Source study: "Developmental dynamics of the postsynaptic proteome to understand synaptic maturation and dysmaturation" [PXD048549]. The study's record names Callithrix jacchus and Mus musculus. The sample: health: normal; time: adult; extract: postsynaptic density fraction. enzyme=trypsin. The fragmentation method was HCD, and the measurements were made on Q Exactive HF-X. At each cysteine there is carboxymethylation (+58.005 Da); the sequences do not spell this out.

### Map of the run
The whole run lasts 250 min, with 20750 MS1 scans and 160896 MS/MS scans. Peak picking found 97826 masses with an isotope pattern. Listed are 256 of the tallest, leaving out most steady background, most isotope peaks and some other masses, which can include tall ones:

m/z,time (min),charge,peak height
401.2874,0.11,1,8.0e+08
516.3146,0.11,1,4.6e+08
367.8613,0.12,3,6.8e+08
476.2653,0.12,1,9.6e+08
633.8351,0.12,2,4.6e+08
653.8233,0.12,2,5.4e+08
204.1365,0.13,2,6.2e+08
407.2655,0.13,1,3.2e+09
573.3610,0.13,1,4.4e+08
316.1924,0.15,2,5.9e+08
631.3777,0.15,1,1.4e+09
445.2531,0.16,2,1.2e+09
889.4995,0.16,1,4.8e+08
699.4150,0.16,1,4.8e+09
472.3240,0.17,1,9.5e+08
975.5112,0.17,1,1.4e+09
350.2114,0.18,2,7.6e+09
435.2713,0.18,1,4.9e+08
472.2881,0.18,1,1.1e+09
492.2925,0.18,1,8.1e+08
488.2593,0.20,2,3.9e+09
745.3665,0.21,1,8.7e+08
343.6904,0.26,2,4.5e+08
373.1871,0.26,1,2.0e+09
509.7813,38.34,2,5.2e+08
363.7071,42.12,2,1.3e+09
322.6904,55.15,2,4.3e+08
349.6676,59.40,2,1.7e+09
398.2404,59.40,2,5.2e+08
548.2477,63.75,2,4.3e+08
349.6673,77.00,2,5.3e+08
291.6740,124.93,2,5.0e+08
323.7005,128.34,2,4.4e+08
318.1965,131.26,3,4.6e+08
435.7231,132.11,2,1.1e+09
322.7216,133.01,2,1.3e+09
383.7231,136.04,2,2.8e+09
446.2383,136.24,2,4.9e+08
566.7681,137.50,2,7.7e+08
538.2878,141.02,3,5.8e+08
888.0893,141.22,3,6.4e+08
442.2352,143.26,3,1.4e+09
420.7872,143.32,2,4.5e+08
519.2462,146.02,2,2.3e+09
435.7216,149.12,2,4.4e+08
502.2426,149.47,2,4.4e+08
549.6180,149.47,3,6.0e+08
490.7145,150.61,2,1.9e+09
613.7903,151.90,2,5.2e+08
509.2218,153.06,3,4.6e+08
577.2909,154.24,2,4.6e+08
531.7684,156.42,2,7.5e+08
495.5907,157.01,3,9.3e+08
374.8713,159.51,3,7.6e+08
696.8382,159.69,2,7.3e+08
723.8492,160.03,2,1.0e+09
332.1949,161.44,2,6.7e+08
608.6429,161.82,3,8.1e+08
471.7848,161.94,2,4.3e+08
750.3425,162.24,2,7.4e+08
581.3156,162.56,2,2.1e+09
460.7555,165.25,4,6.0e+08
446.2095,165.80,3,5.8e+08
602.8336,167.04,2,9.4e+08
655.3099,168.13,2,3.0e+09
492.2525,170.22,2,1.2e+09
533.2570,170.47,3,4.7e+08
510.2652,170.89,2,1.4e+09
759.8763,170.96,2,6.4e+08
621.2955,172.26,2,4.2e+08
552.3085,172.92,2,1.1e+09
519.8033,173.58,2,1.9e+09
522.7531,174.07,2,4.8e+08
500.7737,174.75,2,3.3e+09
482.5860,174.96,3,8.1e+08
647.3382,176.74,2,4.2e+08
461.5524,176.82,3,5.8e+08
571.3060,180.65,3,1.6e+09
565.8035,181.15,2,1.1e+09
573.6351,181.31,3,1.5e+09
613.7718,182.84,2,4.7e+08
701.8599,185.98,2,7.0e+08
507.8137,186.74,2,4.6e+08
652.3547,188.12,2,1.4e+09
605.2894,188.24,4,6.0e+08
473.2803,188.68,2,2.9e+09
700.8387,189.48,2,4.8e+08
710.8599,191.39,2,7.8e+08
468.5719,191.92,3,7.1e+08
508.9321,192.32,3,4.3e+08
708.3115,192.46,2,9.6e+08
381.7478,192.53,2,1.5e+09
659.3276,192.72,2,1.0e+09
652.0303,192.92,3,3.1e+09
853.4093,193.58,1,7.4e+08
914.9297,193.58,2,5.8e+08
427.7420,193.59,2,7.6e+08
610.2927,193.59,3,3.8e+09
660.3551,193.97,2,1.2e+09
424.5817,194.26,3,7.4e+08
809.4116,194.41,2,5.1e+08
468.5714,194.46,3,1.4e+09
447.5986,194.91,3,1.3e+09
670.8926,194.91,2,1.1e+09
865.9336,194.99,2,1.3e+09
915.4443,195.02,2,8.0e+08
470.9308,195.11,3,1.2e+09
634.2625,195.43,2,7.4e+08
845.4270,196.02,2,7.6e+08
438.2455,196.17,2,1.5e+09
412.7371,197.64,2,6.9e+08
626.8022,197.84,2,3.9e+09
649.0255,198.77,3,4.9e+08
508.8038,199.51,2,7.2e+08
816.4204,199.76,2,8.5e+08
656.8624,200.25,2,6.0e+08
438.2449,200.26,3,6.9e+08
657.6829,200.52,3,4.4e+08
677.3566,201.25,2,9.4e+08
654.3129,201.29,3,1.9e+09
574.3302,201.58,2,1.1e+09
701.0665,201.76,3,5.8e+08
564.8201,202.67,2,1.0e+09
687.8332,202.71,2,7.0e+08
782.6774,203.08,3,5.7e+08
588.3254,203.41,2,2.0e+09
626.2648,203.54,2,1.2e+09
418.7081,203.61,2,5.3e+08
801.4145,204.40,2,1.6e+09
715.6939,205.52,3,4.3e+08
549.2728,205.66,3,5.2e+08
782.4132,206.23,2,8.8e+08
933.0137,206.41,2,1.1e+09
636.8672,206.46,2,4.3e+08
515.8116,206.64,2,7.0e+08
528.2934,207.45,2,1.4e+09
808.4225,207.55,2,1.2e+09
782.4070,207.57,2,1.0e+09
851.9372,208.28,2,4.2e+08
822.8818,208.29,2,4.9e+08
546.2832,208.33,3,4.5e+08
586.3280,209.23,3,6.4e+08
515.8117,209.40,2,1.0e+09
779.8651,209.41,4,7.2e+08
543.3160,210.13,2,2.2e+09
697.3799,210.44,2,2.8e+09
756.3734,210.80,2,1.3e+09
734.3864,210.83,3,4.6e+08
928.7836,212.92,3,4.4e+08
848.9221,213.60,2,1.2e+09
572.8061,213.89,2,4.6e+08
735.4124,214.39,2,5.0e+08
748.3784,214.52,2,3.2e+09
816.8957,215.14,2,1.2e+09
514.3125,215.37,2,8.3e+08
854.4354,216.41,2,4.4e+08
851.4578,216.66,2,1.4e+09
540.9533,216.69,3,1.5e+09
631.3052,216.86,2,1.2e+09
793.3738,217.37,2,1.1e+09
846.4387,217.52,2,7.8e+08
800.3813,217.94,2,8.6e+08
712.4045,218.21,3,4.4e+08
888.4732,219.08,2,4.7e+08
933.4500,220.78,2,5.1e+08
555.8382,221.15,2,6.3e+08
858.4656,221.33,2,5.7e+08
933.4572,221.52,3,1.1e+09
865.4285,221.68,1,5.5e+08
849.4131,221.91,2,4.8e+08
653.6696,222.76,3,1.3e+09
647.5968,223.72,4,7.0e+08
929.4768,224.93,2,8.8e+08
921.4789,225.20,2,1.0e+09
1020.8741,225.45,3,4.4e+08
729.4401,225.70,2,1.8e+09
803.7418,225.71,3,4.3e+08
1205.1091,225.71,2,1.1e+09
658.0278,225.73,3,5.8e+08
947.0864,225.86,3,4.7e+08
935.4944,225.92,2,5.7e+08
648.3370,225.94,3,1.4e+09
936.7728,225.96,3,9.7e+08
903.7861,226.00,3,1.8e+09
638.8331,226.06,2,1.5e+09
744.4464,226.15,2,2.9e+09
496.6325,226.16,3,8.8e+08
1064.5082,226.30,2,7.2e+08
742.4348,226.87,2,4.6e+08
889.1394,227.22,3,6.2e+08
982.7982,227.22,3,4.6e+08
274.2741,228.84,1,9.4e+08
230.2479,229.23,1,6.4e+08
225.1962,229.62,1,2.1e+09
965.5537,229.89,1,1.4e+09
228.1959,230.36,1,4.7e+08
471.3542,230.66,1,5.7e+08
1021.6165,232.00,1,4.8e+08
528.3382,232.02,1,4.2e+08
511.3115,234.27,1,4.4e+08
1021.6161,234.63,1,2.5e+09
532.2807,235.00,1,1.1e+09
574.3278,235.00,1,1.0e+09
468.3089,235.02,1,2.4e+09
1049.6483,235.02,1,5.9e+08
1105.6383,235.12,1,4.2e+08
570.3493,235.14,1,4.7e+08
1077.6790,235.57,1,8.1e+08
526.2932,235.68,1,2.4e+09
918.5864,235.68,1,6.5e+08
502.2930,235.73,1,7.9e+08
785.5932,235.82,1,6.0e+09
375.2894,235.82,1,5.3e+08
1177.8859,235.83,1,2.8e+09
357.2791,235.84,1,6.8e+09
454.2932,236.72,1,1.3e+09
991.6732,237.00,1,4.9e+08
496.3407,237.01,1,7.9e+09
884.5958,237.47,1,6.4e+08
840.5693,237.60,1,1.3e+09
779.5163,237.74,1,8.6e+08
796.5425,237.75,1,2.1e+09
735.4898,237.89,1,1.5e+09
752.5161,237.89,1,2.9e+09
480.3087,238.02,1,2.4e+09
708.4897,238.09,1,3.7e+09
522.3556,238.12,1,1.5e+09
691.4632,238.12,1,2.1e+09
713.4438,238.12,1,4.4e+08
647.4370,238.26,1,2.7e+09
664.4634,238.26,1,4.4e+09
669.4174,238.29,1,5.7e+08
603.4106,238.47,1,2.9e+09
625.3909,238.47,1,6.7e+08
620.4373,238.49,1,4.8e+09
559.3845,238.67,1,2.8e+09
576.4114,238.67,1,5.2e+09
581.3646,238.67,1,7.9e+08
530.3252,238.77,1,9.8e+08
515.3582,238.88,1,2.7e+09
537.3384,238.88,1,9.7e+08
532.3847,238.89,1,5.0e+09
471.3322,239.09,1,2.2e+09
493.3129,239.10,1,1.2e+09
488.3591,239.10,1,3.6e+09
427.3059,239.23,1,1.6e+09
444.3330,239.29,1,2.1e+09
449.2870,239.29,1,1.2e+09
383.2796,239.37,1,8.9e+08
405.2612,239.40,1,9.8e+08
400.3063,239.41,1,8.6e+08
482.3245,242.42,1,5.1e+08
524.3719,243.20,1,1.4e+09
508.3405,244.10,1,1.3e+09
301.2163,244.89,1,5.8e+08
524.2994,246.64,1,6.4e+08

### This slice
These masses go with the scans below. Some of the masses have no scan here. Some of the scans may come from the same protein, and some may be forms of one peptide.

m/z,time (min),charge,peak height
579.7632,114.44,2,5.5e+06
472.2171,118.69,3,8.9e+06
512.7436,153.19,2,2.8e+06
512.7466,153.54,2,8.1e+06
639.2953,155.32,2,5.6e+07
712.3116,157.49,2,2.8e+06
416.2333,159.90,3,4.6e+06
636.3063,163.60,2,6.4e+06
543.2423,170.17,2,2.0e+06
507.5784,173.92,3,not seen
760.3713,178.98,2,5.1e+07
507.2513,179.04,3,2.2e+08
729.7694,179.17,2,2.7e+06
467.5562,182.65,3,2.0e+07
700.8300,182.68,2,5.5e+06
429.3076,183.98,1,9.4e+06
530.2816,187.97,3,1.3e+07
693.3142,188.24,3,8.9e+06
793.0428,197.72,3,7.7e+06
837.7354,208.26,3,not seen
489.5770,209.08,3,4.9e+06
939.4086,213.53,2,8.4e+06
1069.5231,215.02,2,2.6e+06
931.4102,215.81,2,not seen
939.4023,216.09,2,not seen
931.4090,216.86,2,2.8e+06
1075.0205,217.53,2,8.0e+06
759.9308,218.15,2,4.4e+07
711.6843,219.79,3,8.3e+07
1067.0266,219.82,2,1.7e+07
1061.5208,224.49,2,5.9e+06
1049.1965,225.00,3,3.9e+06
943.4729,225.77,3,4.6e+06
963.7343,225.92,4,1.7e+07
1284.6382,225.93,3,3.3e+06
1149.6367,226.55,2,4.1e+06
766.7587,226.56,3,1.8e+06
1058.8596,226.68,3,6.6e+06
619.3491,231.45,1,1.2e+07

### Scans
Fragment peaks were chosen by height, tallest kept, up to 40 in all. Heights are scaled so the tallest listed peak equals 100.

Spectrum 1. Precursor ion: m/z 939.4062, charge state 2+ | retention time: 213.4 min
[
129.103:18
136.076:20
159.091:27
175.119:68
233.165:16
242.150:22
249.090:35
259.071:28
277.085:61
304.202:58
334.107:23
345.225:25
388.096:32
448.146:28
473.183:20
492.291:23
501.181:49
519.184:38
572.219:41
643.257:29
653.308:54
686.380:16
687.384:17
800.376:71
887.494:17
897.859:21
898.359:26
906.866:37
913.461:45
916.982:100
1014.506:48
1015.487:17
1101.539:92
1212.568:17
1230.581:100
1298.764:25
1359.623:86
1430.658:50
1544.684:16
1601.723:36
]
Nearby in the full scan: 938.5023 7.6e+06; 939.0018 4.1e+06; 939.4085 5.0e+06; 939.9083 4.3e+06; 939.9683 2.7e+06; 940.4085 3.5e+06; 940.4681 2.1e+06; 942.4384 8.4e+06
Marked peaks: y10 1230.581, y9 1101.539, y11 1359.623, y6 800.376, y1 175.119, b2 277.085, y5 653.308, y12 1430.658, b5-H2O 501.181, y8 1014.506, y7 913.461, b5 519.184, y14 1601.723, a2 249.090, b2-H2O 259.071, b4 448.146, y3 345.225, b3 334.107, y4 492.291, y10-H2O 1212.568
Ranking:
  M[+15.9949]EGNAEESTLFCFAVR, probability 0.99
From: Clathrin heavy chain (CLTC, A0A8I4A0I6)

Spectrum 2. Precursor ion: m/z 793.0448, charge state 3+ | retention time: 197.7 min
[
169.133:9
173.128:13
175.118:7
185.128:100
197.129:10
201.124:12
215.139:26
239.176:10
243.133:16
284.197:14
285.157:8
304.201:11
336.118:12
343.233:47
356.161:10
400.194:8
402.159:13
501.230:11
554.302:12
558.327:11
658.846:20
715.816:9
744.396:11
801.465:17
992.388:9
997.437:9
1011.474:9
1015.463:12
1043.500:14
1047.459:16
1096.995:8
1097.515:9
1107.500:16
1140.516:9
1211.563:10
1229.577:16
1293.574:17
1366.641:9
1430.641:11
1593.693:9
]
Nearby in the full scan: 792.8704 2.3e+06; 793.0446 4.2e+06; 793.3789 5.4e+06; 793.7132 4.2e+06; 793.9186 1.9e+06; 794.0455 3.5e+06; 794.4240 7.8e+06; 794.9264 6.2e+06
Marked peaks: b2 185.128, y3 343.233, y11 1293.574, y10 1107.500, y11-CH4SO 1229.577, y18^2 1047.459, y10-CH4SO 1043.500, b3 284.197, internal TDNA 402.159, internal VT-CO 173.128, y18-CH4SO^2 1015.463, internal VT 201.124, y5 558.327, y7 744.396, y12 1430.641, internal PV 197.129, y13 1593.693, y12^2 715.816, y12-CH4SO 1366.641, internal PV-CO 169.133, y19^2 1096.995, internal VYH 400.194, internal NAV 285.157
Ranking:
  ALVTDNAVYHWSM[+15.9949]EGESQPVK, probability 0.90
From: Clathrin heavy chain (CLTC, A0A8I4A0I6)

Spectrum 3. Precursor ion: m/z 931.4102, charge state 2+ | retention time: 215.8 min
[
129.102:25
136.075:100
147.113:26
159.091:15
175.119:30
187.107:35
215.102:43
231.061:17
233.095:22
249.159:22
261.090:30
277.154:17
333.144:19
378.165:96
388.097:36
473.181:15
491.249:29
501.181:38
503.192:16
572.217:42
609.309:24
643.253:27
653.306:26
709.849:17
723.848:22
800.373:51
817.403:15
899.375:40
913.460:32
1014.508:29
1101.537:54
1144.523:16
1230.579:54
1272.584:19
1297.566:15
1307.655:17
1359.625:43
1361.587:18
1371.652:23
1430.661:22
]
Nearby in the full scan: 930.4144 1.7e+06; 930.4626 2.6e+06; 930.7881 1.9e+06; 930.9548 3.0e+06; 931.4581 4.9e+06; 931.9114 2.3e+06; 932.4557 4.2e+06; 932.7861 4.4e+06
Relative to scan 1, this peptide measures about 15.99 Da lighter. The peaks in common include scan 1's y5, y6, y7, y8, y9, y10, y11 and y12. Moved by the same mass: that scan's b2 to 261.090, b5 to 503.192.
Marked peaks: y9 1101.537, y10 1230.579, y6 800.373, y11 1359.625, y7 913.460, b2 261.090, y1 175.119, y8 1014.508, y5 653.306, a2 233.095, y12 1430.661, b5 503.192
Ranking:
  MEGNAEESTLFCFAVR, probability 0.99
From: Clathrin heavy chain (CLTC, A0A8I4A0I6)

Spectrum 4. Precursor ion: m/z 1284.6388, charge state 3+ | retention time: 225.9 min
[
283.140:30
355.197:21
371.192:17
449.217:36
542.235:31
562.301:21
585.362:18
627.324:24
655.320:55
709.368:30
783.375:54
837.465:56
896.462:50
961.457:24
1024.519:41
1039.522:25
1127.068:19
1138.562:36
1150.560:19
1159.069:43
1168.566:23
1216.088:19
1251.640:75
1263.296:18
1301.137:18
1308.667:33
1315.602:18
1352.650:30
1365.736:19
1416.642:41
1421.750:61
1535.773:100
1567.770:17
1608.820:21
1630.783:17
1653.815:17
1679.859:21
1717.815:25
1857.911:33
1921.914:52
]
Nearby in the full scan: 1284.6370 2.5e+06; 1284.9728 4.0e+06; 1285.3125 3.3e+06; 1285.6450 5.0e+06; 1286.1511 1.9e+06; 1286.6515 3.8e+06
Marked peaks: b10 1251.640, b12 1421.750, y6 837.465, b5 655.320, b6 783.375, y16 1921.914, b7 896.462, y20^2 1159.069, b8 1024.519, y11 1416.642, y3 449.217, b9 1138.562, b11 1308.667, y16-CH4SO 1857.911, b4 542.235, y5 709.368, internal NPA 283.140, y11-CH4SO 1352.650, y14 1717.815, y8 1039.522, y16^2 961.457, a5 627.324, y9 1168.566, y4 562.301, y9-H2O 1150.560, y20-CH4SO^2 1127.068, y21^2 1216.088, y10 1315.602, y23^2 1301.137, y13 1630.783, y14-CH4SO 1653.815
Ranking:
  FQEHLQLQNLGINPANIGFSTLTM[+15.9949]ESDKFICIR, probability 0.99
From: Clathrin heavy chain (CLTC, A0A8I4A0I6)

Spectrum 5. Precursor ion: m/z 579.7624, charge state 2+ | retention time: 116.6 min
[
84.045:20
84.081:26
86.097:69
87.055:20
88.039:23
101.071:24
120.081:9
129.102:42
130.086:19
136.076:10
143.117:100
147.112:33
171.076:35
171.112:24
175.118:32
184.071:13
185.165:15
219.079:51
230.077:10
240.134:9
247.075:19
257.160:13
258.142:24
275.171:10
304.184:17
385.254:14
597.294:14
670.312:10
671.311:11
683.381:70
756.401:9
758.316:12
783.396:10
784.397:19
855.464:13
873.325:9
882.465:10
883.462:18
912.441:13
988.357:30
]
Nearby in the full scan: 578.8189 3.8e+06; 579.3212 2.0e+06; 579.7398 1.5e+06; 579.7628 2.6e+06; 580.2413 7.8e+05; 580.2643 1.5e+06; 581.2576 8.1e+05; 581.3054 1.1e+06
Marked peaks: y6 683.381, immonium L/I 86.097, a2 219.079, y1 175.118, a1 88.039, immonium N 87.055, b2 247.075, y3 385.254
Ranking:
  DMNDPSNPIR, probability 0.70
From: Clathrin heavy chain (CLTC, A0A8I4A0I6), if the peptide is right

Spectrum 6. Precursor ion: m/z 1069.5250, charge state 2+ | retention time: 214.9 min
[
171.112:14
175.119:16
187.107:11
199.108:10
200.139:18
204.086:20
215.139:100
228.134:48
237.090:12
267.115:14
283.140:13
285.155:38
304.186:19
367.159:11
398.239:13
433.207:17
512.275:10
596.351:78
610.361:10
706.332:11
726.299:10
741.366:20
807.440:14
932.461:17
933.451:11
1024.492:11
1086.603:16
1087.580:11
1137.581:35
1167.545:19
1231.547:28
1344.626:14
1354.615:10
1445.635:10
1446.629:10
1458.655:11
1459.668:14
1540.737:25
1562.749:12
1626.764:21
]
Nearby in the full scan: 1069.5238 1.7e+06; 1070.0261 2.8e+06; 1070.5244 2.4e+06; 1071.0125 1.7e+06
Marked peaks: b2 228.134, b3 285.155, y11 1231.547, y15 1626.764, y11-CH4SO 1167.545, a2 200.139, y12 1344.626, internal NPA 283.140, b4 398.239, y6 726.299
Ranking:
  NLGINPANIGFSTLTM[+15.9949]ESDK, probability 0.90
From: Clathrin heavy chain (CLTC, A0A8I4A0I6)

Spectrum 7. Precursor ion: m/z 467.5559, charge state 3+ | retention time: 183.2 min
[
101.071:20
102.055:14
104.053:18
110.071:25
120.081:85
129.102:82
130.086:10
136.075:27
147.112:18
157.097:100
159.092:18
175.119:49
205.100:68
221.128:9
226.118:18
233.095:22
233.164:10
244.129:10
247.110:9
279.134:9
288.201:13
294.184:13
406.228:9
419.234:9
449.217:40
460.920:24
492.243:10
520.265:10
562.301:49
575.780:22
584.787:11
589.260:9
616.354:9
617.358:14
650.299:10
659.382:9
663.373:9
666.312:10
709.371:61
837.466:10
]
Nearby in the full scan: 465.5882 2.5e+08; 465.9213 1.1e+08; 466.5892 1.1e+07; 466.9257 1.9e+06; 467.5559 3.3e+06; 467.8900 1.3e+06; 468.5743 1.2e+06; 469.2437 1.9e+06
Relative to scan 4, this peptide measures about 2451.25 Da lighter. The peaks in common include scan 4's y3, y4, y5 and y6.
Marked peaks: immonium F 120.081, a2 205.100, y5 709.371, y1 175.119, y4 562.301, y3 449.217, b2 233.095, y9-H2O^2 575.780, immonium M 104.053, immonium E 102.055, y2 288.201, y9^2 584.787, internal DK 244.129, y10^2 650.299, y8^2 520.265, y6 837.466, y6^2 419.234
Ranking:
  TMESDKFICIR, probability 0.99
From: Clathrin heavy chain (CLTC, A0A8I4A0I6)

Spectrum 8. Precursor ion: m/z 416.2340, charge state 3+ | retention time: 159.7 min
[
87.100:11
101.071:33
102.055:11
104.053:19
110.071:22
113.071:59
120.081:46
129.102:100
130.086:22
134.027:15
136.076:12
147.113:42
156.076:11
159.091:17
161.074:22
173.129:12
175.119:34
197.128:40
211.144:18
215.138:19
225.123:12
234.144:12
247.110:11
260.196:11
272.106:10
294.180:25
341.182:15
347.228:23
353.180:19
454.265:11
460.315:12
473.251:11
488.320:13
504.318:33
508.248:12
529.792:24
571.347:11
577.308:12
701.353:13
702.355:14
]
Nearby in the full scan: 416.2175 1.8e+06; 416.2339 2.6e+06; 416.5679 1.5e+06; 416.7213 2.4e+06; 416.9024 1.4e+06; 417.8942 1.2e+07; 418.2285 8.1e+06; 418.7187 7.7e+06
Marked peaks: y1-H2O 129.102, immonium F 120.081, y1 147.113, y4 504.318, y2 294.180, y1-NH3 130.086, a1 134.027, internal KPD 341.182, internal PDKL 454.265, b2-H2O 272.106
Ranking:
  CKPDKLPLFK, probability 0.90
From: 28S ribosomal protein S30, mitochondrial (MRPS30, U3BYW7)

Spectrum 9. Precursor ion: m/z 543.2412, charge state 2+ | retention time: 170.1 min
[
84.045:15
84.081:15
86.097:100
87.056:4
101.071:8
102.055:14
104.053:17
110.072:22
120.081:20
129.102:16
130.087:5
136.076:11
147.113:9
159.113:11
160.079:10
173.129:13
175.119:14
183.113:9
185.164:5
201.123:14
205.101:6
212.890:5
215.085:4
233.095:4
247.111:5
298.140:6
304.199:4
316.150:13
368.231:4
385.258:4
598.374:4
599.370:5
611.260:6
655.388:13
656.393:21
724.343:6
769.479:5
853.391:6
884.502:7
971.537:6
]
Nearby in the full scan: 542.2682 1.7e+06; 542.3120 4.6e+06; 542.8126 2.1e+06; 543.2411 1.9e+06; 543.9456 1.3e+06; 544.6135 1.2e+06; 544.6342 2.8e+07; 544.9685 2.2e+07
Marked peaks: immonium L/I 86.097, immonium F 120.081, immonium M 104.053, immonium E-H2O 84.045, immonium E 102.055, y1 175.119, immonium Q 101.071, y4 611.260, y5 724.343, a2 205.101, y6 853.391, b2-H2O 215.085, b2 233.095
Ranking:
  MTELCFQR, probability 0.99
From: Mitochondrial import inner membrane translocase subunit Tim10 B (Timm10b, Q9WV96, Mus musculus)

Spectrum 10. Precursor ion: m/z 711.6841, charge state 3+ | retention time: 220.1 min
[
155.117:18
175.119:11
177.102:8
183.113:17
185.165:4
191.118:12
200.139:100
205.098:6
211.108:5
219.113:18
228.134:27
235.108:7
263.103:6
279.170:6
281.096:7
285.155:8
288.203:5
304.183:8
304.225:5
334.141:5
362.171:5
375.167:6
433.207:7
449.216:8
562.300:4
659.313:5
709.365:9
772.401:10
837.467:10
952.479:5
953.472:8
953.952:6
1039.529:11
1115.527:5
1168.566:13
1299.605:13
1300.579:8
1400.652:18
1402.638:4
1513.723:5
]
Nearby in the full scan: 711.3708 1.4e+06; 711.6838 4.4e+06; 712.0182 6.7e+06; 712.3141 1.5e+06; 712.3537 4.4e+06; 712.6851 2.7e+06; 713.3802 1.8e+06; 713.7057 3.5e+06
Against scan 7, the neutral mass is about 732.38 Da heavier. Recurring here: scan 7's y1, y2, y3, y4, y5 and y6.
Marked peaks: a2 200.139, b2 228.134, y11 1400.652, y10 1299.605, y9 1168.566, y8 1039.529, y1 175.119, y6 837.467, y5 709.365, b3 285.155, y3 449.216, y16^2 953.472, internal GF-CO 177.102, internal FS 235.108, internal GF 205.098, y2 288.203, y12 1513.723, b2-NH3 211.108, y7 952.479, y4 562.300
Ranking:
  NIGFSTLTMESDKFICIR, probability 0.99
From: Clathrin heavy chain (CLTC, A0A8I4A0I6)

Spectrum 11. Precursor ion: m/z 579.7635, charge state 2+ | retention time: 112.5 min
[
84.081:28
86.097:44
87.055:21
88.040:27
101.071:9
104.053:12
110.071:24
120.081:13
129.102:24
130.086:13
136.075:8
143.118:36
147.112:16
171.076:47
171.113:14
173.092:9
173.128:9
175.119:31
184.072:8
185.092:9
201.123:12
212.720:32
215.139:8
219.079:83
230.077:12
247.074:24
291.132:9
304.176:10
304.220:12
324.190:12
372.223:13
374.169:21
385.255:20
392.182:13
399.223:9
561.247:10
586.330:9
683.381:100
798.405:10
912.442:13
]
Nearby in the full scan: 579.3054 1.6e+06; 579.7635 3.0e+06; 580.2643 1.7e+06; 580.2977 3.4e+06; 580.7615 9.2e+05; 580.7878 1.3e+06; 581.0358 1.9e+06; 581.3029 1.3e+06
Marked peaks: y6 683.381, a2 219.079, immonium L/I 86.097, y1 175.119, a1 88.040, b2 247.074, immonium N 87.055, y3 385.255, y8 912.442, internal ND 230.077, immonium M 104.053, y7 798.405, internal PS 185.092, y5 586.330
Ranking:
  DMNDPSNPIR, probability 0.99
From: Clathrin heavy chain (CLTC, A0A8I4A0I6)

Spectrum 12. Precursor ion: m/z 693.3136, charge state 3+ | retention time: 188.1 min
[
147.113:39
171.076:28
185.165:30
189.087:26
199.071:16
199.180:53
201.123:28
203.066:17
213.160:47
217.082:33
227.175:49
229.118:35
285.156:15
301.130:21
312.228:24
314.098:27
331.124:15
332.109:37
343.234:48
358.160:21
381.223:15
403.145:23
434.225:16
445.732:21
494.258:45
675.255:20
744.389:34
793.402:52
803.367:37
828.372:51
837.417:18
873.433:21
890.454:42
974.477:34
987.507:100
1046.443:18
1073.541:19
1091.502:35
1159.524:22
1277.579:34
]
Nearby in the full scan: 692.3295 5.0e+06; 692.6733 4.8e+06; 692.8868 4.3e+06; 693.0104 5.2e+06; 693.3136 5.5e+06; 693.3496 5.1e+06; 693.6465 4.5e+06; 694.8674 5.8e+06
Marked peaks: y3 343.234, y1 147.113, y10 1091.502, y11 1277.579, y7 744.389, b2 217.082, b3-NH3 314.098, a2 189.087, internal EGES 403.145, y8 873.433, b2-H2O 199.071, internal NAV 285.156, b3 331.124
Ranking:
  TDNAVYHWSMEGESQPVK, probability 0.90
From: Clathrin heavy chain (CLTC, A0A8I4A0I6)

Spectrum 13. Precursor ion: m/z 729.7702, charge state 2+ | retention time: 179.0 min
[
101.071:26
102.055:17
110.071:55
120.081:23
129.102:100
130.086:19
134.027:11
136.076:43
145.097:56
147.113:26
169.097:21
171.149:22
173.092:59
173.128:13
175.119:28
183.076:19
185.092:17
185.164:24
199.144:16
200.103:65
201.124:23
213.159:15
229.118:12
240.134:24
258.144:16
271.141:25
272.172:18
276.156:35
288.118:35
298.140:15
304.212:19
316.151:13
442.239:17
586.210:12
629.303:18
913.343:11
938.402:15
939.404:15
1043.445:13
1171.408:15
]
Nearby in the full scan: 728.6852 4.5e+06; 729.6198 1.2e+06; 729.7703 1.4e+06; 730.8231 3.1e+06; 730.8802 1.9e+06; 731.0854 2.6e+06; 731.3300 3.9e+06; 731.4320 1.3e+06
Marked peaks: b2 173.092, a2 145.097, immonium H 110.071, immonium Y 136.076, b3 288.118, immonium Q 101.071, immonium F 120.081, y9 1171.408, y9^2 586.210, y7 913.343
Ranking:
  TADPCCYGHTQF, probability 0.50
From: 28S ribosomal protein S30, mitochondrial (MRPS30, U3BYW7), if the peptide is right

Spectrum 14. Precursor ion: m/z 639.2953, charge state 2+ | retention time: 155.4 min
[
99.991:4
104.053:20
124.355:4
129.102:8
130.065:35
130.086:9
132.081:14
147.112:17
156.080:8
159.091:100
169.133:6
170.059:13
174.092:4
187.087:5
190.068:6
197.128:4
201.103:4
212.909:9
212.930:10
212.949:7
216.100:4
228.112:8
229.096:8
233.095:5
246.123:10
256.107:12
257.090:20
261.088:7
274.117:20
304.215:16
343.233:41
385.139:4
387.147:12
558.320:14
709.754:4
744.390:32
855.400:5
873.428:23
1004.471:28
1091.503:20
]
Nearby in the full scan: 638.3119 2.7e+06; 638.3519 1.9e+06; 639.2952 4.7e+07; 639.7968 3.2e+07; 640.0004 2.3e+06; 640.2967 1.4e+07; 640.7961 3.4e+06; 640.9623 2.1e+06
Compared with scan 12, the neutral mass is about 800.34 Da lighter. Shared peaks include that scan's y1, y3, y7, y8 and y10.
Marked peaks: immonium W 159.091, y3 343.233, y7 744.390, y9 1004.471, y8 873.428, immonium M 104.053, y10 1091.503, b2 274.117, y1 147.112, y5 558.320, b2-H2O 256.107, b3-H2O 387.147, a2 246.123, y1-NH3 130.086, y1-H2O 129.102, internal ME 261.088, internal PV-CO 169.133, internal ME-CO 233.095, internal PV 197.128
Ranking:
  WSMEGESQPVK, probability 0.99
From: Clathrin heavy chain (CLTC, A0A8I4A0I6)

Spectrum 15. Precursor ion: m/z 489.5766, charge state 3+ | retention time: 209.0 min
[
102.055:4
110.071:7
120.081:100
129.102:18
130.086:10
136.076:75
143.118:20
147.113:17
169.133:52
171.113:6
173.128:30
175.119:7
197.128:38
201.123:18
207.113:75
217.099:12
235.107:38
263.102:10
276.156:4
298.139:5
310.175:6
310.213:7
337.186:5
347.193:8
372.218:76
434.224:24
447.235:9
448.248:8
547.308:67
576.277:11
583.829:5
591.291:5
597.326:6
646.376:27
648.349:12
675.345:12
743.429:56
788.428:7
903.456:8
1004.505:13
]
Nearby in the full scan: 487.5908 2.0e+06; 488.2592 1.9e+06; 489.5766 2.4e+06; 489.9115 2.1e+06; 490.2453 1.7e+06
Marked peaks: immonium F 120.081, immonium Y 136.076, a2 235.107, y1-H2O 129.102, y1 147.113, y8 1004.505, y5 675.345, y4 576.277, b2 263.102, y1-NH3 130.086, y3 447.235, y7 903.456, y6 788.428, immonium H 110.071, y2 310.175, immonium E 102.055
Ranking:
  FDSLTDLVEHYK, probability 0.99
From: Tyrosine-protein phosphatase non-receptor type (PTPN11, U3C430)

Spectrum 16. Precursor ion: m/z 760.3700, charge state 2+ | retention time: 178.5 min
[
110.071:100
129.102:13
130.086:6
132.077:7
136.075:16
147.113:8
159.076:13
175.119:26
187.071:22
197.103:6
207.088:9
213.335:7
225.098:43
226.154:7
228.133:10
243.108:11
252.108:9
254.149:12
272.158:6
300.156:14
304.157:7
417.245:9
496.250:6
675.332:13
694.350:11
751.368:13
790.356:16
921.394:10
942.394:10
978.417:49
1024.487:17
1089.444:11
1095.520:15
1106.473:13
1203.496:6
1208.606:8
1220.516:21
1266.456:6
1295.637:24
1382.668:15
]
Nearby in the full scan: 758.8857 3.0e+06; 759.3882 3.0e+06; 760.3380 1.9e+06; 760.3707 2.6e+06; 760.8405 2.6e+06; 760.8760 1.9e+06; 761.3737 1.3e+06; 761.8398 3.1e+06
Marked peaks: immonium H 110.071, b2 225.098, y1 175.119, y11 1295.637, y8 1024.487, immonium Y 136.075, y12 1382.668, y9 1095.520, p-H2O^2 751.368, internal SLA-H2O 254.149, internal IN 228.133, b2-H2O 207.088, y10 1208.606, internal SLA 272.158, a2 197.103, b5 496.250
Ranking:
  HSSLAGCQIINYR, probability 0.99
From: Clathrin heavy chain (CLTC, A0A8I4A0I6)
Likely interfering peptide: DAINQGMDEELER (2+, m/z 760.34): b2 187.071, b3 300.156, y3 417.245, y5 675.332, y6 790.356, y7 921.394, y8 978.417, y9 1106.473, y10 1220.516

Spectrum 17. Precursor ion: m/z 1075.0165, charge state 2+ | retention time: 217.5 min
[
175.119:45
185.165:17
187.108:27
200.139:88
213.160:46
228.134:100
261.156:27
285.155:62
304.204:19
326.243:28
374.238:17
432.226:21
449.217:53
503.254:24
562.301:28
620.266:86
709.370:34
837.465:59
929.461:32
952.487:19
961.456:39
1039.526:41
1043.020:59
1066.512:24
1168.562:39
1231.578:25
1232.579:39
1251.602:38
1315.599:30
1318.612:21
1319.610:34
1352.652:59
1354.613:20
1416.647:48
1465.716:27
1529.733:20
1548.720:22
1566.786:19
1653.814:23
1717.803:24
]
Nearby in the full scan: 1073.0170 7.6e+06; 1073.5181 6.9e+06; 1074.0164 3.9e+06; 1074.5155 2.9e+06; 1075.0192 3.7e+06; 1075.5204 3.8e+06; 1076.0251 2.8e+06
Relative to scan 10, the neutral mass is about 15.99 Da heavier. Shared peaks include that scan's y1, y3, y4, y5, y6, y7, y8 and y9. Shifted by that mass, divided by the ion's charge: that scan's y10 to 1315.599, y11 to 1416.647, y12 to 1529.733, y16^2 to 961.456.
Marked peaks: b2 228.134, a2 200.139, b3 285.155, y6 837.465, p-CH4SO^2 1043.020, y11-CH4SO 1352.652, y3 449.217, y11 1416.647, y1 175.119, y8 1039.526, y16^2 961.456, y9 1168.562, y10-CH4SO 1251.602, y5 709.370, y16-CH4SO^2 929.461, y10 1315.599, y4 562.301, y14 1717.803, p-NH3^2 1066.512, y14-CH4SO 1653.814, b4 432.226, y12 1529.733, y13-CH4SO 1566.786, y7 952.487
Ranking:
  NIGFSTLTM[+15.9949]ESDKFICIR, probability 0.99
From: Clathrin heavy chain (CLTC, A0A8I4A0I6)

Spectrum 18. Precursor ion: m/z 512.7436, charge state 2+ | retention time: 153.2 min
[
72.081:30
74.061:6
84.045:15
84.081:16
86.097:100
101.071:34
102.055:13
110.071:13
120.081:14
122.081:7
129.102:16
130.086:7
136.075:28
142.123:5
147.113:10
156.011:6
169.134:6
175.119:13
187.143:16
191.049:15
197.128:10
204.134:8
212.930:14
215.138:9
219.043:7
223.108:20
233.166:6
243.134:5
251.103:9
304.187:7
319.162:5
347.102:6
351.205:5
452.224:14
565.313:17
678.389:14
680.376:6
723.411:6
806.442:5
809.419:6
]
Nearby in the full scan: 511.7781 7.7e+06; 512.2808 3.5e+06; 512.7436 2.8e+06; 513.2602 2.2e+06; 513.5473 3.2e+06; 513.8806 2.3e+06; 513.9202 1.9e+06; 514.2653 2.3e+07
Marked peaks: immonium L/I 86.097, immonium Q 101.071, immonium Y 136.075, y4 565.313, immonium Q-NH3 84.045, a2 191.049, y5 678.389, y3 452.224, y1 175.119, b2 219.043, b3 347.102
Ranking:
  GCQIINYR, probability 0.90
From: Clathrin heavy chain (CLTC, A0A8I4A0I6)

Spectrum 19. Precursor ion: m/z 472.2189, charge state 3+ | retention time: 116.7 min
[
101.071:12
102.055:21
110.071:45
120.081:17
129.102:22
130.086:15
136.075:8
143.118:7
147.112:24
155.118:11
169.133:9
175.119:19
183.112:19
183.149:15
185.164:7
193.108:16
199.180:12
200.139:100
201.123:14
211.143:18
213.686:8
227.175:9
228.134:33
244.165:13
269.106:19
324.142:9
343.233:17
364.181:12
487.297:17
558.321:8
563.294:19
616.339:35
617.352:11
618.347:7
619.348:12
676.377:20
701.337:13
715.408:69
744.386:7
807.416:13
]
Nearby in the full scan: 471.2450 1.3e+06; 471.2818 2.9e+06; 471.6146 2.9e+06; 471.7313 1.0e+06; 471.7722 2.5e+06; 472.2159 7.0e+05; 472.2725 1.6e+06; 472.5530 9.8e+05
Relative to scan 14, the neutral mass is about 137.06 Da heavier. Shared peaks include that scan's y1, y3, y5 and y7.
Marked peaks: immonium H 110.071, y1 147.112, y1-H2O 129.102, immonium E 102.055, y3 343.233, y1-NH3 130.086, y7-NH3^2 364.181, immonium Q 101.071, b2 324.142, y5 558.321, y7 744.386
Ranking:
  HWSMEGESQPVK, probability 0.90
From: Clathrin heavy chain (CLTC, A0A8I4A0I6)

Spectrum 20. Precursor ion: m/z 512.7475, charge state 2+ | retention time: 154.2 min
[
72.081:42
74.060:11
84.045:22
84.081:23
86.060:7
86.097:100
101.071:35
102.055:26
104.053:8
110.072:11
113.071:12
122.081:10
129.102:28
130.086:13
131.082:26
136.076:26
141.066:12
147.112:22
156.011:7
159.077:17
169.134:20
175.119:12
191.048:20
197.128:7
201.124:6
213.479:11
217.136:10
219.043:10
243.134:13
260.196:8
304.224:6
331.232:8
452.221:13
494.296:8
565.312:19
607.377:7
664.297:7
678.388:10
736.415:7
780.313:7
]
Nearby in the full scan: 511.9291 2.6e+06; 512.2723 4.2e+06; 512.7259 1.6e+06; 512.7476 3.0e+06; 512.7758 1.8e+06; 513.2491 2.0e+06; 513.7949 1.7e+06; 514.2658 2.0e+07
Same precursor as scan 18. Shared peaks include that scan's b2, y1, y3, y4 and y5.
Marked peaks: immonium L/I 86.097, immonium Q 101.071, immonium Y 136.076, immonium Q-NH3 84.045, a2 191.048, y4 565.312, y3 452.221, y1 175.119, y5 678.388, b2 219.043
Ranking:
  GCQIINYR, probability 0.80
From: Clathrin heavy chain (CLTC, A0A8I4A0I6), if the peptide is right

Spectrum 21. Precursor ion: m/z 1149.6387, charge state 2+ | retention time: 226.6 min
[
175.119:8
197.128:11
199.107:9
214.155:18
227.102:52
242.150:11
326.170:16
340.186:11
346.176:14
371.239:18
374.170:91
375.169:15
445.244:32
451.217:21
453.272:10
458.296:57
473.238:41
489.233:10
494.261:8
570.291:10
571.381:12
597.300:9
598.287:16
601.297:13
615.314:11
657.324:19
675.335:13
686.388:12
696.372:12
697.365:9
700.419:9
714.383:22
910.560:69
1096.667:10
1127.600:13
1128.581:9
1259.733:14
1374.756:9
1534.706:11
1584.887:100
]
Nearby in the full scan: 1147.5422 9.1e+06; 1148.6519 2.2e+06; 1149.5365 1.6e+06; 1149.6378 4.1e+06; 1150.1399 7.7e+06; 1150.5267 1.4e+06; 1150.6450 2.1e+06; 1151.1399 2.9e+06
Marked peaks: y14 1584.887, internal PEF 374.170, y8 910.560, y4 458.296, internal PE 227.102, internal PEFV 473.238, b6 714.383, b4-NH3 451.217, a2 214.155, b5-NH3 598.287, internal PLD 326.170, y11 1259.733, internal PLDYSV 675.335, b6-H2O 696.372, y5 571.381, a6 686.388, b5 615.314, internal LPE 340.186, b2 242.150, internal VP 197.128, internal PIEI 453.272, y10 1096.667, internal PEFVP 570.291, internal PLDY 489.233, internal PT 199.107, y6 700.419, b5-H2O 597.300, y12 1374.756
Ranking:
  QLPEFVPLDYSVPIEIPTIK, probability 0.99
From: 28S ribosomal protein S30, mitochondrial (MRPS30, U3BYW7)

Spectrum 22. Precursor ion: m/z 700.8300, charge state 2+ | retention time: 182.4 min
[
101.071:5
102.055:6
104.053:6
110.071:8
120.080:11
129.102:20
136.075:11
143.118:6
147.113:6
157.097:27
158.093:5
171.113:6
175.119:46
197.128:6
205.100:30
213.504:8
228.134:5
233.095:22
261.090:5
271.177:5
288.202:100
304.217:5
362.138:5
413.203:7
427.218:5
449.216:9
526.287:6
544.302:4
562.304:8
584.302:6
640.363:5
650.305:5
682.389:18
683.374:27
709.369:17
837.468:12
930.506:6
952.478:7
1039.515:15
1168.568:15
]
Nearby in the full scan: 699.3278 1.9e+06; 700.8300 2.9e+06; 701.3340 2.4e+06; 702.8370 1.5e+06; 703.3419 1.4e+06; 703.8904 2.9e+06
Same neutral mass as scan 7, in a different charge state. Recurring here: that scan's b2, y1, y2, y3, y4, y5, y6 and y10^2.
Marked peaks: y2 288.202, y1 175.119, a2 205.100, b2 233.095, y5 709.369, y9 1168.568, y8 1039.515, y6 837.468, immonium F 120.080, y3 449.216, y4 562.304, y7 952.478, immonium E 102.055, immonium M 104.053, y10^2 650.305, y2-NH3 271.177, internal ME 261.090, b3 362.138, y1-NH3 158.093
Ranking:
  TMESDKFICIR, probability 0.99
From: Clathrin heavy chain (CLTC, A0A8I4A0I6)

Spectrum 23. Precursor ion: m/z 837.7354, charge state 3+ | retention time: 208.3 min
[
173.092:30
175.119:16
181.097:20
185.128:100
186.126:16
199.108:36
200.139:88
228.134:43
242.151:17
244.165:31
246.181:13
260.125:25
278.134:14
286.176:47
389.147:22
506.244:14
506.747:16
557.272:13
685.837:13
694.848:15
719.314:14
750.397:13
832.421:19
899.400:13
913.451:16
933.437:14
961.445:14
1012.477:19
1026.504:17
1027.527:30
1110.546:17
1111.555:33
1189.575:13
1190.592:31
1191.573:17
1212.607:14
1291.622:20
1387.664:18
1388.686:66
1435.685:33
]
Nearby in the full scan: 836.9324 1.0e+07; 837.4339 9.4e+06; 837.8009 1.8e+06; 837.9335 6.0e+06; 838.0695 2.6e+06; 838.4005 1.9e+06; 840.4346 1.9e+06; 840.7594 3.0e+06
Marked peaks: a2 200.139, b2 228.134, y12 1435.685, b3 389.147, b16^2 961.445, y6 719.314, y8 933.437, y2 246.181
Ranking:
  NICWGTQSKPLYETIEDNDVK, probability 0.90
From: 28S ribosomal protein S30, mitochondrial (MRPS30, U3BYW7)

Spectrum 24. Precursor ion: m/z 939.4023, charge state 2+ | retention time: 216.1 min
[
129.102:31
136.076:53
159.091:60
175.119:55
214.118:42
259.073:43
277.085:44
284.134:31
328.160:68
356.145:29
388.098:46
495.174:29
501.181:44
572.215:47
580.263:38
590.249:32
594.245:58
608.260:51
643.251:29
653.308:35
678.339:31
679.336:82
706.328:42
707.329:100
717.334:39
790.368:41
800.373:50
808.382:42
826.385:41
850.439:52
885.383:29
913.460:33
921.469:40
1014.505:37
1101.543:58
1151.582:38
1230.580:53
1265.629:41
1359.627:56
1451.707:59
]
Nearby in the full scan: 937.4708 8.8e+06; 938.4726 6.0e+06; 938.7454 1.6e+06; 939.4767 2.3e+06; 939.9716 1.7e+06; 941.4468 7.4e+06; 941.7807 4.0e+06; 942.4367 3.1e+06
The same precursor as scan 1, but 3 min later. Shared peaks include that scan's y1, y5, y6, y7, y8, y9, y10 and y11.
Marked peaks: y12-NH3^2 707.329, y9 1101.543, y11 1359.627, y1 175.119, y10 1230.580, y6 800.373, b5-H2O 501.181, b2 277.085, b2-H2O 259.073, y8 1014.505, y5 653.308, y7 913.460
Ranking:
  M[+15.9949]EGNAEESTLFCFAVR, probability 0.99
From: Clathrin heavy chain (CLTC, A0A8I4A0I6)
Likely interfering peptide: VNNVWNGMIGEVVYQR (2+, m/z 939.47): b2 214.118, b3 328.160, y7 850.439, y10 1151.582, y11 1265.629, y12 1451.707

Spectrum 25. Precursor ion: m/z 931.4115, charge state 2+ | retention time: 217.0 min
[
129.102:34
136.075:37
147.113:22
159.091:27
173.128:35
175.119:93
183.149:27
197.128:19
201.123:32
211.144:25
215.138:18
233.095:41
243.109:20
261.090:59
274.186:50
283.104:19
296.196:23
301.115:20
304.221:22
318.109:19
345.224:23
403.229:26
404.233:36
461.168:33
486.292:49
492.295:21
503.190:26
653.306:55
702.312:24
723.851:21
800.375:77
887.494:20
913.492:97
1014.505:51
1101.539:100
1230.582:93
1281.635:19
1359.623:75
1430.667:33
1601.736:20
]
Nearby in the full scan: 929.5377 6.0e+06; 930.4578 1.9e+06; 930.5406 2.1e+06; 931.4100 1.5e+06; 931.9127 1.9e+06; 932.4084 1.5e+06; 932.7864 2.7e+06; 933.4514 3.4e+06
Same precursor as scan 3. Recurring here: scan 3's y1, y5, y6, y8, y9, y10, y11 and y12.
Marked peaks: y9 1101.539, y1 175.119, y10 1230.582, y6 800.375, y11 1359.623, b2 261.090, y5 653.306, y8 1014.505, y2 274.186, a2 233.095, y12 1430.667, b5 503.190, y3 345.224, y4 492.295, internal EGN 301.115, y14 1601.736, internal GNA 243.109, internal TL-H2O 197.128, b3 318.109, internal EGN-H2O 283.104, internal TL 215.138
Ranking:
  MEGNAEESTLFCFAVR, probability 0.99
From: Clathrin heavy chain (CLTC, A0A8I4A0I6)

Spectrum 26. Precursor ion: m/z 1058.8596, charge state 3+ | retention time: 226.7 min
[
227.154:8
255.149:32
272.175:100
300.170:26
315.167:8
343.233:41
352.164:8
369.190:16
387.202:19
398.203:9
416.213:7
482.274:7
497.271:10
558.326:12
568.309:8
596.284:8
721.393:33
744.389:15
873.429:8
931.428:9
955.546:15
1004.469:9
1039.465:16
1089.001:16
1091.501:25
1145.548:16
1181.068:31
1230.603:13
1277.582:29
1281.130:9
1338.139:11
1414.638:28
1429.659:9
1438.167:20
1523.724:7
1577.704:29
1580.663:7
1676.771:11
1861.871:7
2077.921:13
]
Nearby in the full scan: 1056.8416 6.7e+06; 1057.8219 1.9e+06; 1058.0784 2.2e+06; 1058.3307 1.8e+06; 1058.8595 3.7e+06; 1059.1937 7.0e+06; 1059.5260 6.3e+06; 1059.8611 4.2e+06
Relative to scan 12, the neutral mass is about 1096.64 Da heavier. The peaks in common include that scan's y3, y7, y8, y10 and y11.
Marked peaks: a2 272.175, y3 343.233, y21^2 1181.068, y11 1277.582, y13 1577.704, y12 1414.638, b2 300.170, y10 1091.501, b3 387.202, y20^2 1145.548, y18^2 1039.465, y19^2 1089.001, b3-H2O 369.190, y7 744.389, y22^2 1230.603, y18 2077.921, y5 558.326, y14 1676.771, y24^2 1338.139, y16^2 931.428, y9 1004.469, internal SLN 315.167, y8 873.429, b4-H2O 482.274, internal SLNT 416.213
Ranking:
  WISLNTVALVTDNAVYHWSMEGESQPVK, probability 0.99
From: Clathrin heavy chain (CLTC, A0A8I4A0I6)

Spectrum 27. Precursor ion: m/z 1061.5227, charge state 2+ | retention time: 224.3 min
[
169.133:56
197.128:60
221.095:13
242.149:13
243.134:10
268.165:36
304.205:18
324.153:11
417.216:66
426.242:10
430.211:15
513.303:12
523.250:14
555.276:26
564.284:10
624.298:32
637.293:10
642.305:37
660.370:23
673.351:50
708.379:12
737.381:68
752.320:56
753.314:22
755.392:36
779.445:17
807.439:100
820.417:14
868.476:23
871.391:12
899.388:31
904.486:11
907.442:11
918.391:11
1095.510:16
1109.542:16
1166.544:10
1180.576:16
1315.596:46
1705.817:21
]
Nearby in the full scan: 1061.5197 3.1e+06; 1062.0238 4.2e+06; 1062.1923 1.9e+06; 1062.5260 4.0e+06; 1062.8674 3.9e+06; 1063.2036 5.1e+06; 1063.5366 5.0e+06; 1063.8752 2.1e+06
Marked peaks: b7 807.439, y4 417.216, y12 1315.596, internal PVA 268.165, b6 660.370, b15 1705.817, a7 779.445, internal PPEAQ 523.250, y2 221.095, b5 513.303, internal PPE 324.153, b8 904.486, y5 564.284, internal PPEAQN 637.293
Ranking:
  KAVDVFFPPEAQNDFPVAM, probability 0.90
From: Clathrin heavy chain (CLTC, A0A8I4A0I6)

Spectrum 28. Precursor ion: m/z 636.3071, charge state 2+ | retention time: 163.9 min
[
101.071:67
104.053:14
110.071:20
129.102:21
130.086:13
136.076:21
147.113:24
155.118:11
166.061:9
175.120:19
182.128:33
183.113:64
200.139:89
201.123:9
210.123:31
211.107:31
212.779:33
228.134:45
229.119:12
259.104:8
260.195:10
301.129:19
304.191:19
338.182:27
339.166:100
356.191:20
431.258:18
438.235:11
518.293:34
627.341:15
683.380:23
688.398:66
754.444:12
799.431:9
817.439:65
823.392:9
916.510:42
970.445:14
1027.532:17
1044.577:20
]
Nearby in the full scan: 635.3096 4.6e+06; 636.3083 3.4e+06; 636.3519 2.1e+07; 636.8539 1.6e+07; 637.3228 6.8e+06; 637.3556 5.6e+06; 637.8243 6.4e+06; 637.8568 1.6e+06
Marked peaks: b2-H2O 211.107, y6 683.380, y1 175.120, immonium M 104.053, b2 229.119, a2 201.123
Ranking:
  IDMNDPSNPIR, probability 0.50
From: Clathrin heavy chain (CLTC, A0A8I4A0I6), if the peptide is right

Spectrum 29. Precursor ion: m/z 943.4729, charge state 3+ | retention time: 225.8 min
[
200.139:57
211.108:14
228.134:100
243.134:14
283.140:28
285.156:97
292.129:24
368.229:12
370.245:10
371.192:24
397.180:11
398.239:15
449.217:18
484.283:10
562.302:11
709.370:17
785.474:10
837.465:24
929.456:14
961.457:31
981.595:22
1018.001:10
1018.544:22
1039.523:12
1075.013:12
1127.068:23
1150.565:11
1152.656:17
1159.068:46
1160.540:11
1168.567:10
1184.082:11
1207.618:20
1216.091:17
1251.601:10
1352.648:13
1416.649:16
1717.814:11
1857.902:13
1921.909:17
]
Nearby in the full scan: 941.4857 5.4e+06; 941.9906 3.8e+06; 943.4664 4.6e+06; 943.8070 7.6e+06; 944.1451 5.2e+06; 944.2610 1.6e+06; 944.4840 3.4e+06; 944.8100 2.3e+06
Against scan 17, this peptide measures about 679.38 Da heavier. The peaks in common include that scan's y4, y5, y6, y8, y9, y11, y14 and y16^2.
Marked peaks: b2 228.134, b3 285.156, a2 200.139, y20^2 1159.068, y16^2 961.457, internal NPA 283.140, y6 837.465, internal GFS 292.129, y20-CH4SO^2 1127.068, y3 449.217, y5 709.370, y21^2 1216.091, y16 1921.909, y11 1416.649, b4 398.239, y16-CH4SO^2 929.456, b2-NH3 211.108, y11-CH4SO 1352.648, y16-CH4SO 1857.902, y8 1039.523, y18^2 1075.013, internal NPAN 397.180, y14 1717.814, y21-CH4SO^2 1184.082, y9-H2O 1150.565, y4 562.302, y17^2 1018.001, a4 370.245, y9 1168.567, y10-CH4SO 1251.601
Ranking:
  NLGINPANIGFSTLTM[+15.9949]ESDKFICIR, probability 0.99
From: Clathrin heavy chain (CLTC, A0A8I4A0I6)

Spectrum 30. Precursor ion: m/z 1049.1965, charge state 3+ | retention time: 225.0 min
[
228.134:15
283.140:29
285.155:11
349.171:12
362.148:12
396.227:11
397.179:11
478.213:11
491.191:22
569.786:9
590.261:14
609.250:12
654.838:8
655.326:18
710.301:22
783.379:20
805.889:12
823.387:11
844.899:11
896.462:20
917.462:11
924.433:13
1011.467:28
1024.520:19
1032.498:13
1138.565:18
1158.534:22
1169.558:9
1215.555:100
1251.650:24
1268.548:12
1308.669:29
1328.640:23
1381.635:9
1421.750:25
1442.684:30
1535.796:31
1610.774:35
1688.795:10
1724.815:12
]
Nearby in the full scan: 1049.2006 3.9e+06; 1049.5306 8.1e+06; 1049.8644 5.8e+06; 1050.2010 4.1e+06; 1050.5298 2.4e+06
Relative to scan 4, this peptide measures about 706.33 Da lighter. Shared peaks include that scan's b5, b6, b7, b8, b9, b10, b11 and b12. Moved by the same mass, divided by the ion's charge: scan 4's y11 to 710.301 (y6 here), y14 to 1011.467 (y9 here), y20^2 to 805.889 (y15^2 here).
Marked peaks: y11 1215.555, y15 1610.774, b13 1535.796, y13 1442.684, internal NPA 283.140, b11 1308.669, y9 1011.467, b12 1421.750, b10 1251.650, y12 1328.640, y6 710.301, y10 1158.534, b7 896.462, b6 783.379, b8 1024.520, b9 1138.565, b5 655.326, internal NL 228.134, y8 924.433, y5 609.250, y3 349.171, y15^2 805.889, y16 1724.815, y7 823.387, y4 478.213, internal NPAN 397.179, internal INPA 396.227, internal NLG 285.155, b9^2 569.786, b11^2 654.838
Ranking:
  FQEHLQLQNLGINPANIGFSTLTMESDK, probability 0.99
From: Clathrin heavy chain (CLTC, A0A8I4A0I6)

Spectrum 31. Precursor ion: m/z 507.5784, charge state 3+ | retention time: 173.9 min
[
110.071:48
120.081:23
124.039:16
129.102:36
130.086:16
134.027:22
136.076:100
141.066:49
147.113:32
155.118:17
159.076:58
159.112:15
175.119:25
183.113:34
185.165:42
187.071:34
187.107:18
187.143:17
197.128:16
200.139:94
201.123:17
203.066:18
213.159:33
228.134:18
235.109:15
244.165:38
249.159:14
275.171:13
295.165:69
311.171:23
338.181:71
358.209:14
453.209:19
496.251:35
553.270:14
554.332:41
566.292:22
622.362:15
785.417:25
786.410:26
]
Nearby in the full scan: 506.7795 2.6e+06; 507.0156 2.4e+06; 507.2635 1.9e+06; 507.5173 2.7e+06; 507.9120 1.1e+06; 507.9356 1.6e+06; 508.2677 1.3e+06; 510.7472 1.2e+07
Marked peaks: immonium Y 136.076, y2 338.181, immonium H 110.071, b5 496.251, y1 175.119, y4 566.292, y3 453.209, b6 553.270
Ranking:
  HSSLAGCQIIN[+0.9840]YR, probability 0.99
From: Clathrin heavy chain (CLTC, A0A8I4A0I6)

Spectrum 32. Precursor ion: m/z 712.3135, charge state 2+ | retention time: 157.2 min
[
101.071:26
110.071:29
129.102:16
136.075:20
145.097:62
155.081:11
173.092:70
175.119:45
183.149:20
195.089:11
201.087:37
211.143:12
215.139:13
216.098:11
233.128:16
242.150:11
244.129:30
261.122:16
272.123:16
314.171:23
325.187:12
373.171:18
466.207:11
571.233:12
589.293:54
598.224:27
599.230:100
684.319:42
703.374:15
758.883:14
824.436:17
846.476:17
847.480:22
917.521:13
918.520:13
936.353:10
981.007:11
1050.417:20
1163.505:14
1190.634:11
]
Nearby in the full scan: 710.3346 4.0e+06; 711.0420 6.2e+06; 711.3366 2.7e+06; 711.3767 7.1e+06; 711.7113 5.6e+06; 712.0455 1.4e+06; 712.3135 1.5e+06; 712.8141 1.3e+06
Marked peaks: y5 589.293, y1 175.119, y9 1050.417, immonium Y 136.075, a2 233.128, b2 261.122, y10 1163.505
Ranking:
  YPLNCADPTSER, probability 0.90
From: Tyrosine-protein phosphatase non-receptor type (PTPN11, U3C430)

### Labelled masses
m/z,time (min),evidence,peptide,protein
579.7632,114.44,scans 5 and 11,DMNDPSNPIR,CLTC
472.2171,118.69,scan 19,HWSMEGESQPVK,CLTC
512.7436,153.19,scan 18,GCQIINYR,CLTC
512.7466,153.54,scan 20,GCQIINYR (uncertain),"CLTC, if the peptide is right"
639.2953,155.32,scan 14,WSMEGESQPVK,CLTC
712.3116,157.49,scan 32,YPLNCADPTSER,PTPN11
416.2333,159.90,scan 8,CKPDKLPLFK,MRPS30
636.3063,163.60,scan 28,IDMNDPSNPIR (uncertain),"CLTC, if the peptide is right"
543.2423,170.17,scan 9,MTELCFQR,Timm10b
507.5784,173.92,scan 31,HSSLAGCQIIN[+0.9840]YR,CLTC
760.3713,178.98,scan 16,HSSLAGCQIINYR,CLTC
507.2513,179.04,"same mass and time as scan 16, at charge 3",HSSLAGCQIINYR,CLTC
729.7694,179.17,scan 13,TADPCCYGHTQF (uncertain),"MRPS30, if the peptide is right"
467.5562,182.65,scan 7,TMESDKFICIR,CLTC
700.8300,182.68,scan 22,TMESDKFICIR,CLTC
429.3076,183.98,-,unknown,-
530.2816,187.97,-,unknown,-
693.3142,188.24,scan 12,TDNAVYHWSMEGESQPVK,CLTC
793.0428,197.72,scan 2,ALVTDNAVYHWSM[+15.9949]EGESQPVK,CLTC
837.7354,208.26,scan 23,NICWGTQSKPLYETIEDNDVK,MRPS30
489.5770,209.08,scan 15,FDSLTDLVEHYK,PTPN11
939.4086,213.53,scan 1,M[+15.9949]EGNAEESTLFCFAVR,CLTC
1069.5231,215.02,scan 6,NLGINPANIGFSTLTM[+15.9949]ESDK,CLTC
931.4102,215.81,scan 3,MEGNAEESTLFCFAVR,CLTC
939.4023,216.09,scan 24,M[+15.9949]EGNAEESTLFCFAVR,CLTC
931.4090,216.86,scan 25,MEGNAEESTLFCFAVR,CLTC
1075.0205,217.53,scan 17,NIGFSTLTM[+15.9949]ESDKFICIR,CLTC
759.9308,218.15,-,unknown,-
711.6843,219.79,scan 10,NIGFSTLTMESDKFICIR,CLTC
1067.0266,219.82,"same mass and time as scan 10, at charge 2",NIGFSTLTMESDKFICIR,CLTC
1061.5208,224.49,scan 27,KAVDVFFPPEAQNDFPVAM,CLTC
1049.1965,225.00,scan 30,FQEHLQLQNLGINPANIGFSTLTMESDK,CLTC
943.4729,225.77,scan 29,NLGINPANIGFSTLTM[+15.9949]ESDKFICIR,CLTC
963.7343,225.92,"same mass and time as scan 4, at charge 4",FQEHLQLQNLGINPANIGFSTLTM[+15.9949]ESDKFICIR,CLTC
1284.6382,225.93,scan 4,FQEHLQLQNLGINPANIGFSTLTM[+15.9949]ESDKFICIR,CLTC
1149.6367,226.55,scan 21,QLPEFVPLDYSVPIEIPTIK,MRPS30
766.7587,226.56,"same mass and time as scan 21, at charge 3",QLPEFVPLDYSVPIEIPTIK,MRPS30
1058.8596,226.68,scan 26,WISLNTVALVTDNAVYHWSMEGESQPVK,CLTC
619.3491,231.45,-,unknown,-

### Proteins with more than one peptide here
- Scans 1, 2, 3, 4, 6, 7, 10, 11, 12, 14, 16, 17, 18, 19, 22, 24, 25, 26, 27, 29, 30 and 31: 16 peptides of Clathrin heavy chain (CLTC, A0A8I4A0I6). These scans cover residues 9-41, 54-63, 113-140, 145-157, 206-221 and 246-264 of its 1686 residues. Scans 5, 20 and 28 may belong here too.
- Scans 8, 21 and 23: 3 peptides of 28S ribosomal protein S30, mitochondrial (MRPS30, U3BYW7). These scans cover residues 239-268 and 384-404 of its 432 residues. Scan 13 may belong here too.
- Scans 15 and 32: 2 peptides of Tyrosine-protein phosphatase non-receptor type (PTPN11, U3C430). These scans cover residues 100-111 and 187-198 of its 597 residues.